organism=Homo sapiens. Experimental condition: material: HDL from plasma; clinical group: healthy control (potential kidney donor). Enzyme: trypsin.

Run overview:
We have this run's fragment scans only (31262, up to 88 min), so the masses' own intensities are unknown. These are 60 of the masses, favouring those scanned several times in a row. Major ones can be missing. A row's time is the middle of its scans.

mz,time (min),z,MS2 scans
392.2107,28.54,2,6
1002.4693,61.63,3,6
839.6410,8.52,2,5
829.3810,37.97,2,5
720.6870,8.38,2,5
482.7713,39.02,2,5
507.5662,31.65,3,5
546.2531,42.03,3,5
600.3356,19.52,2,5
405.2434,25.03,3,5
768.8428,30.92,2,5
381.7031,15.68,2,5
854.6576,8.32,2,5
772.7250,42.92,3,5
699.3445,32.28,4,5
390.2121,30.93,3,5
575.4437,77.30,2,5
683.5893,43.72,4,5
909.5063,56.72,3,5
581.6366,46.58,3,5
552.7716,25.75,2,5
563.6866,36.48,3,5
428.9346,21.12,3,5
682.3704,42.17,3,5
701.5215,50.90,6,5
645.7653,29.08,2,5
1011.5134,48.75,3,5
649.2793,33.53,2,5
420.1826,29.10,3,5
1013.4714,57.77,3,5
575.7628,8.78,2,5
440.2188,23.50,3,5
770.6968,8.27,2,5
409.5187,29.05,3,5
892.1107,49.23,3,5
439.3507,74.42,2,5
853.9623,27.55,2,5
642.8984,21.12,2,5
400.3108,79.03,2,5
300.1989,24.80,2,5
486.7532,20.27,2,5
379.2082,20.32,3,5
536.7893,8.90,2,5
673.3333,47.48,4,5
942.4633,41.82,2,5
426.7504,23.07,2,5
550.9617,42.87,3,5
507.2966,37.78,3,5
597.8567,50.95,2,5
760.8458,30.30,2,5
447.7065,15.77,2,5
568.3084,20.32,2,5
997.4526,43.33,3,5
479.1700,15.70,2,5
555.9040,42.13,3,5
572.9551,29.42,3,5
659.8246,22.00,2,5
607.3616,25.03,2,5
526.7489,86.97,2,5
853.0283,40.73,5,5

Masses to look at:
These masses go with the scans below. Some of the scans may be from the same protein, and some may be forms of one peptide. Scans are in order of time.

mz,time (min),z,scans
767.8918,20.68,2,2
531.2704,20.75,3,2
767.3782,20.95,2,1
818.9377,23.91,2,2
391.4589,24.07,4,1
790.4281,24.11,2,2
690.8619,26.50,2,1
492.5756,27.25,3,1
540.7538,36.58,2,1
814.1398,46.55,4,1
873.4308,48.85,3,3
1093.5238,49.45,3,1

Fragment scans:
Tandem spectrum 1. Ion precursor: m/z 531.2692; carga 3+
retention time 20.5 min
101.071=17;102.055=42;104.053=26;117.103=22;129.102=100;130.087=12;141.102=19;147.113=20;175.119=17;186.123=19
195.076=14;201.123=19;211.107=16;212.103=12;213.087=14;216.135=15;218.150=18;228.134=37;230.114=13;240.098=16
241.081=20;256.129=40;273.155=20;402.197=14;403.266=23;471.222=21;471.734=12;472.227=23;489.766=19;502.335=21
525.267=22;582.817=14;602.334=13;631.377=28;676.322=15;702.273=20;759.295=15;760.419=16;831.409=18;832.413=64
Peptide call: QEMSKDLEEVK(cam)AK
Confidence in the match: probable, 90%
Alternative assignments: nothing close
From: Apolipoprotein A-I (APOA1, P02647)
Matched peaks:
a1	101.07
immonium E	102.06
immonium M	104.05
y1-H2O	129.10
y1-NH3	130.09
y1	147.11
y2-NH3	201.12
y2	218.15
a2	230.11
b2-H2O	240.10
b2-NH3	241.08
y3	403.27
y4	502.34
precursor-H2O³⁺	525.27
y10²⁺	602.33
y5	631.38
b6-NH3	702.27
y6	760.42

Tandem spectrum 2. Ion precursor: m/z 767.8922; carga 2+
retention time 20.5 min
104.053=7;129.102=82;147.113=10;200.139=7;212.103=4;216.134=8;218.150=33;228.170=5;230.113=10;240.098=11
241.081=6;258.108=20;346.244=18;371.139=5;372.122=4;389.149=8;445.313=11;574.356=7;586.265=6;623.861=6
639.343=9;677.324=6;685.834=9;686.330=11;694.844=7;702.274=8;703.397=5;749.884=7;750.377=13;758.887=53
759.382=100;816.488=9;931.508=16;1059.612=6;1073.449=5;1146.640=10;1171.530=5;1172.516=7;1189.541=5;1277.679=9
Against scan 1, the neutral mass is about 57.02 Da lighter. Shared peaks include scan 1's y1 and y2. Moved by the same mass: scan 1's y3 to 346.24, y4 to 445.31, y5 to 574.36, y6 to 703.40.
Peptide call: QEMSKDLEEVKAK
Confidence in the match: secure, 99%
Alternative assignments: nothing close
From: Apolipoprotein A-I (APOA1, P02647)
Matched peaks:
immonium M	104.05
y1-H2O	129.10
y1	147.11
y2-H2O	200.14
int SK	216.13
y2	218.15
int VK	228.17
a2	230.11
b2-H2O	240.10
b2-NH3	241.08
b2	258.11
y3	346.24
b3-H2O	371.14
b3-NH3	372.12
b3	389.15
y4	445.31
y5	574.36
b5-H2O	586.27
y11²⁺	639.34
b12-H2O²⁺	685.83
b12-NH3²⁺	686.33
b12²⁺	694.84
b6-NH3	702.27
y6	703.40
precursor-H2O²⁺	758.89
precursor-NH3²⁺	759.38
y7	816.49
y8	931.51
y9	1059.61
b9-NH3	1073.45
y10	1146.64
b10-H2O	1171.53
b10-NH3	1172.52
b10	1189.54
y11	1277.68

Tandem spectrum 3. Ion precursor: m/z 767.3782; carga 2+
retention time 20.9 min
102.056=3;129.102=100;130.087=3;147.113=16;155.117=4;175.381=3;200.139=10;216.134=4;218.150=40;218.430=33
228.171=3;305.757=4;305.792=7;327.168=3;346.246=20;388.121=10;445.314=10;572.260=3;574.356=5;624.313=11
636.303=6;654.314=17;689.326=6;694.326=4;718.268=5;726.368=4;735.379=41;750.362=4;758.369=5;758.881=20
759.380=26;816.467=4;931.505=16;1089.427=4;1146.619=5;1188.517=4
Compared with scan 2, the neutral mass is about 1.03 Da lighter. The peaks in common include that scan's y1, y2, y3, y4, y5, y8 and y10. Shifted by that mass, divided by the ion's charge: scan 2's b3 to 388.12, b10 to 1188.52, b12²⁺ to 694.33.
Peptide call: (pyro)-QEM(ox)SKDLEEVKAK
Confidence in the match: secure, 99%
Alternative assignments: nothing close
From: Apolipoprotein A-I (APOA1, P02647)
Matched peaks:
immonium E	102.06
y1-H2O	129.10
y1-NH3	130.09
y1	147.11
y2-H2O	200.14
y2	218.15
y3	346.25
b3	388.12
y4	445.31
y5	574.36
b12²⁺	694.33
b6	718.27
precursor-CH4SO²⁺	735.38
precursor-H2O²⁺	758.37
y7	816.47
y8	931.51
b9	1089.43
y10	1146.62
b10	1188.52

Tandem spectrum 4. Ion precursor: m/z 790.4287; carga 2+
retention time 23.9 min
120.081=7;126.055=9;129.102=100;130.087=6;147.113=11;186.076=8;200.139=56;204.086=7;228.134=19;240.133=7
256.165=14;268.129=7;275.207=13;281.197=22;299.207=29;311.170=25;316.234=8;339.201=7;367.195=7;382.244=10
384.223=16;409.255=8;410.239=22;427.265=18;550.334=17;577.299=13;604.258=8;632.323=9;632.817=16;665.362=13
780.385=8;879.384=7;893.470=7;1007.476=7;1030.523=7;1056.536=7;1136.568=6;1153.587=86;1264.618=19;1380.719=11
Peptide call: AKVQPYLDDFQKK
Confidence in the match: secure, 99%
Alternative assignments: nothing close
From: Apolipoprotein A-I (APOA1, P02647)
Matched peaks:
immonium F	120.08
y1-H2O	129.10
y1-NH3	130.09
y1	147.11
b2	200.14
int VQ	228.13
y2	275.21
b3-H2O	281.20
b3	299.21
b4-H2O	409.26
b4-NH3	410.24
b4	427.27
y4	550.33
y9²⁺	577.30
int PYLDD	604.26
y10-H2O²⁺	632.32
y10-NH3²⁺	632.82
y5	665.36
y6	780.39
y7	893.47
b9	1030.52
y8	1056.54
y9-NH3	1136.57
y9	1153.59
y10-NH3	1264.62
y11	1380.72

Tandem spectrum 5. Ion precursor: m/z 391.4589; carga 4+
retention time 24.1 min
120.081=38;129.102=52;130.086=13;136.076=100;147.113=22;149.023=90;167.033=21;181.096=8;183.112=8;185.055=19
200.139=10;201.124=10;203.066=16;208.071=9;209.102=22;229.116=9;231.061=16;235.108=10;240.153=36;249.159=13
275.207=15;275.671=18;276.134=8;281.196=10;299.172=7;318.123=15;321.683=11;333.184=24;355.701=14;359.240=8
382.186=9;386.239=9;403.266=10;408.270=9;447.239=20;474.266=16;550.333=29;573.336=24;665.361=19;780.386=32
Peptide call: AKVQ(-nh3)PYLDDFQKK
Confidence in the match: uncertain, 40%
Alternative assignments: nothing close
From: Apolipoprotein A-I (APOA1, P02647), if the peptide is right
Matched peaks:
immonium F	120.08
y1-H2O	129.10
y1-NH3	130.09
immonium Y	136.08
y1	147.11
b2-NH3	183.11
b2	200.14
int LD-CO	201.12
int DD-CO	203.07
int LD	229.12
int DD	231.06
y2	275.21
y4²⁺	275.67
int FQ	276.13
b3-H2O	281.20
y5²⁺	333.18
y6-NH3²⁺	382.19
y3-NH3	386.24
y3	403.27
y7²⁺	447.24
y4	550.33
y5	665.36
y6	780.39

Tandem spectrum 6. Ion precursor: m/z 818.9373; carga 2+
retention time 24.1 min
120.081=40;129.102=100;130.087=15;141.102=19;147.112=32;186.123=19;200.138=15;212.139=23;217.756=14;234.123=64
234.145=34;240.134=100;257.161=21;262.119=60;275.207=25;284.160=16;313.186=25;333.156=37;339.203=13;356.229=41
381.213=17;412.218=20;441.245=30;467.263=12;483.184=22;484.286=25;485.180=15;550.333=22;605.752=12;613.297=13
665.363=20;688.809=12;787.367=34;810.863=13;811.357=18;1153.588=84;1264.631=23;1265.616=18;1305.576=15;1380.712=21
Relative to scan 4, the neutral mass is about 57.02 Da heavier. Recurring here: scan 4's y1, y2, y4, y5, y9 and y11. Shifted by that mass: that scan's b2 to 257.16, b3 to 356.23, b4 to 484.29.
Peptide call: (cam)-AKVQPYLDDFQKK
Confidence in the match: uncertain, 50%
Alternative assignments: AK(cam)VQPYLDDFQKK, outside chance, 20%
These differ only in where the modification sits.
From: Apolipoprotein A-I (APOA1, P02647), if the peptide is right
Matched peaks, assuming the first:
immonium F	120.08
y1-H2O	129.10
y1-NH3	130.09
y1	147.11
b2-NH3	240.13
b2	257.16
y2	275.21
b3-NH3	339.20
b3	356.23
b4-NH3	467.26
b4	484.29
y4	550.33
y5	665.36
y9	1153.59
y10-NH3	1264.63
y11	1380.71

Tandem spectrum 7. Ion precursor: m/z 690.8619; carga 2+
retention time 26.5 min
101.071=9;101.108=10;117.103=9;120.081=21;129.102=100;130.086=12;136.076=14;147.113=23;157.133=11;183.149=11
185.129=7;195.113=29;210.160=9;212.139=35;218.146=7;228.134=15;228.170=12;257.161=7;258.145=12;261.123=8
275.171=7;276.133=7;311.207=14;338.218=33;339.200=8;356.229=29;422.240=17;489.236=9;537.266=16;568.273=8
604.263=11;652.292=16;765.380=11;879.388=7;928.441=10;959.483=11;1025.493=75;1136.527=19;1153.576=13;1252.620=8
Peptide call: KVQPYLDDFQK
Confidence in the match: secure, 99%
Alternative assignments: nothing close
From: Apolipoprotein A-I (APOA1, P02647)
Matched peaks:
immonium Q	101.07
a1	101.11
immonium F	120.08
y1-H2O	129.10
y1-NH3	130.09
immonium Y	136.08
y1	147.11
b2-H2O	210.16
int VQ	228.13
b2	228.17
y2-H2O	257.16
y2-NH3	258.15
int PY	261.12
y2	275.17
int FQ	276.13
b3-H2O	338.22
b3-NH3	339.20
b3	356.23
y3	422.24
int PYLD	489.24
y4	537.27
y9-H2O²⁺	568.27
int PYLDD	604.26
y5	652.29
y6	765.38
y7	928.44
b8	959.48
y8	1025.49
y9-NH3	1136.53
y10	1252.62

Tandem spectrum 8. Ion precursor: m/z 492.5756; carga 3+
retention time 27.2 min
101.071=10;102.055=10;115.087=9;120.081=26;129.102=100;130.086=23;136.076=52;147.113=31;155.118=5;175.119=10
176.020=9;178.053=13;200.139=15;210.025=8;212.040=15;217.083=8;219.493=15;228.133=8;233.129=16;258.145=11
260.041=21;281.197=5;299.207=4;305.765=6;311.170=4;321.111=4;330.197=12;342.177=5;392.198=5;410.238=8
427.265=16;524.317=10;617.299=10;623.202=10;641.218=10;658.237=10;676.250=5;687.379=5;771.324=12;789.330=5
Relative to scan 4, the neutral mass is about 104.14 Da lighter. The peaks in common include scan 4's b2, b3, b4 and y1. Moved by the same mass: scan 4's y6 to 676.25 (y5 here), y7 to 789.33 (y6 here).
Peptide call: AKVQPYLDDFQK with an aluminium ion in place of three protons (+23.958 Da); the site is not settled
Confidence in the match: probable, 90%
Alternative assignments: nothing close
From: Apolipoprotein A-I (APOA1, P02647)
Matched peaks:
immonium Q	101.07
immonium F	120.08
y1-H2O	129.10
y1-NH3	130.09
immonium Y	136.08
y1	147.11
b2	200.14
int VQ	228.13
y2-NH3	258.15
b3-H2O	281.20
b3	299.21
b4-NH3	410.24
b4	427.27
b5	524.32
y5-H2O	658.24
y5	676.25
b6	687.38
y6-H2O	771.32
y6	789.33

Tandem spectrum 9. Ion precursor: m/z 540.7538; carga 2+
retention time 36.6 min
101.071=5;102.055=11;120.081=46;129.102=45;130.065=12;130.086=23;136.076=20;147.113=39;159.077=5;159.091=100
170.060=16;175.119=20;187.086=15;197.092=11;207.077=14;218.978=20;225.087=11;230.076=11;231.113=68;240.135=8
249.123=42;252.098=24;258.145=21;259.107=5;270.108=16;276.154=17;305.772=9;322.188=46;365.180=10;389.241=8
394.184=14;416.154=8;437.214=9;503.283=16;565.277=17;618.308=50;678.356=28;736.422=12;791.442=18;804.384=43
Peptide call: EFWDNLEK
Confidence in the match: secure, 99%
Alternative assignments: nothing close
From: Apolipoprotein A-I (APOA1, P02647)
Matched peaks:
a1	102.06
immonium F	120.08
y1-H2O	129.10
y1-NH3	130.09
y1	147.11
immonium W	159.09
int DN	230.08
a2	249.12
y2-H2O	258.15
b2-H2O	259.11
y2	276.15
y3	389.24
y6-NH3²⁺	394.18
int WDN	416.15
y4	503.28
y5	618.31
y6	804.38

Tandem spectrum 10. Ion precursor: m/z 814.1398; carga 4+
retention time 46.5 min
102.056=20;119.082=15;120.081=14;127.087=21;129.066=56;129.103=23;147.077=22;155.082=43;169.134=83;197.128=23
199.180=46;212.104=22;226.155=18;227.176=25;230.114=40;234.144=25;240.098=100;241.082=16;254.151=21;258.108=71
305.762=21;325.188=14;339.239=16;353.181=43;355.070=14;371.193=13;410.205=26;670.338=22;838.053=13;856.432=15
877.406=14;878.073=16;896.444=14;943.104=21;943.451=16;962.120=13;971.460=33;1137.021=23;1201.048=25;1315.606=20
Peptide call: EQLGPVTQEFW(diox)DNLEKETEGLRQEMSK
Confidence in the match: outside chance, 35%
Alternative assignments: nothing close
From: Apolipoprotein A-I (APOA1, P02647), if the peptide is right
Matched peaks:
a1	102.06
immonium F	120.08
int GP-CO	127.09
y1-H2O	129.10
int GP	155.08
int PV-CO	169.13
int PV	197.13
a2	230.11
y2	234.14
b2-H2O	240.10
b2-NH3	241.08
int GPV	254.15
b2	258.11
b3-H2O	353.18
b3	371.19
b4-H2O	410.21
y21³⁺	877.41
y15²⁺	896.44
y19²⁺	1201.05
y21²⁺	1315.61

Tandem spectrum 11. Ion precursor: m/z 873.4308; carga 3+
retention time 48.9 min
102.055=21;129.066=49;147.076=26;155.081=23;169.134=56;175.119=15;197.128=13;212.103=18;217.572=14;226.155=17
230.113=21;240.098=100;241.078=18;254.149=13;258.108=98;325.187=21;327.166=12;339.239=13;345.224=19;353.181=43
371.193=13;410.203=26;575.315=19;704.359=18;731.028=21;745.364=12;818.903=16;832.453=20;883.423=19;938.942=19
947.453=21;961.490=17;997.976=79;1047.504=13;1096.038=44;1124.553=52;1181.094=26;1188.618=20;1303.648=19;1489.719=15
Peptide call: EQLGPVTQEFWDNLEKETEGLR
Confidence in the match: secure, 99%
Alternative assignments: nothing close
From: Apolipoprotein A-I (APOA1, P02647)
Matched peaks:
a1	102.06
int GP	155.08
int PV-CO	169.13
y1	175.12
int PV	197.13
a2	230.11
b2-H2O	240.10
b2-NH3	241.08
int GPV	254.15
b2	258.11
y3	345.22
b3-H2O	353.18
b3	371.19
b4-H2O	410.20
y5	575.32
y6	704.36
y12²⁺	745.36
y13²⁺	818.90
y7	832.45
y14²⁺	883.42
y15-NH3²⁺	938.94
y15²⁺	947.45
y8	961.49
y16²⁺	997.98
y17²⁺	1047.50
y18²⁺	1096.04
y19²⁺	1124.55
y20²⁺	1181.09
y10	1188.62
y11	1303.65
y12	1489.72

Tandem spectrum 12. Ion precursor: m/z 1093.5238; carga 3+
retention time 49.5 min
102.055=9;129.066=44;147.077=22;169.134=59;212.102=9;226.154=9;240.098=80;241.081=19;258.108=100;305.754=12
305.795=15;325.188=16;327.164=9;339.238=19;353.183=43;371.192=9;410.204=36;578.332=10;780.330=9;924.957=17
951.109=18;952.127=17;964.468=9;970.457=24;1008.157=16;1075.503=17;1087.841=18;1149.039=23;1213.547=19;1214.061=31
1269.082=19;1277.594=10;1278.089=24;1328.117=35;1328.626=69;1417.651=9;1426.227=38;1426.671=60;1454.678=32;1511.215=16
Peptide call: EQLGPVTQEFWDNLEK(cam)ETEGLRQEMSK
Confidence in the match: outside chance, 10%
Alternative assignments: EQLGPVTQEFWDNLEKETEGLRQE(cam)MSK, outside chance, 5%; EQLGPVTQEFWDNLEKETE(cam)GLRQEMSK, outside chance, 5%; EQLGPVTQEFWDNLEKE(cam)TEGLRQEMSK, outside chance, 5%
These differ only in where the modification sits.
From: Apolipoprotein A-I (APOA1, P02647), if the peptide is right
Matched peaks, assuming the first:
a1	102.06
b2-H2O	240.10
b2-NH3	241.08
b2	258.11
b3-H2O	353.18
b3	371.19
b4-H2O	410.20
y15²⁺	924.96
b9-H2O	964.47
y17²⁺	1075.50
precursor-NH3³⁺	1087.84
y18²⁺	1149.04
y19²⁺	1213.55
y20-NH3²⁺	1269.08
y20²⁺	1277.59
y20²⁺ iso1	1278.09
y21²⁺	1328.12
y21²⁺ iso1	1328.63
y23-NH3²⁺	1417.65
y24²⁺	1454.68
y25²⁺	1511.22

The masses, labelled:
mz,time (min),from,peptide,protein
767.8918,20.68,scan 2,QEMSKDLEEVKAK,APOA1
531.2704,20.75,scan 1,QEMSKDLEEVK(cam)AK,APOA1
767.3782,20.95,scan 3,(pyro)-QEM(ox)SKDLEEVKAK,APOA1
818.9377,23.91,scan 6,(cam)-AKVQPYLDDFQKK (uncertain),"APOA1, if the peptide is right"
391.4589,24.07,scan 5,AKVQ(-nh3)PYLDDFQKK (only a guess),"APOA1, if the peptide is right"
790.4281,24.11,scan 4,AKVQPYLDDFQKK,APOA1
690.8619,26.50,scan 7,KVQPYLDDFQK,APOA1
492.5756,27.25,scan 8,AKVQPYLDDFQK with an aluminium ion in place of three protons (+23.958 Da); the site is not settled,APOA1
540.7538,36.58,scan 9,EFWDNLEK,APOA1
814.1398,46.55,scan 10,EQLGPVTQEFW(diox)DNLEKETEGLRQEMSK (only a guess),"APOA1, if the peptide is right"
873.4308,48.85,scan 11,EQLGPVTQEFWDNLEKETEGLR,APOA1
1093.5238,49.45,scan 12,EQLGPVTQEFWDNLEK(cam)ETEGLRQEMSK (only a guess),"APOA1, if the peptide is right"

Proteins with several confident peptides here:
- Scans 1, 2, 3, 4, 7, 8, 9 and 11: 6 peptides of Apolipoprotein A-I (APOA1, P02647). These scans cover residues 86-131 of its 267 residues. Scans 5, 6, 10 and 12 may belong here too.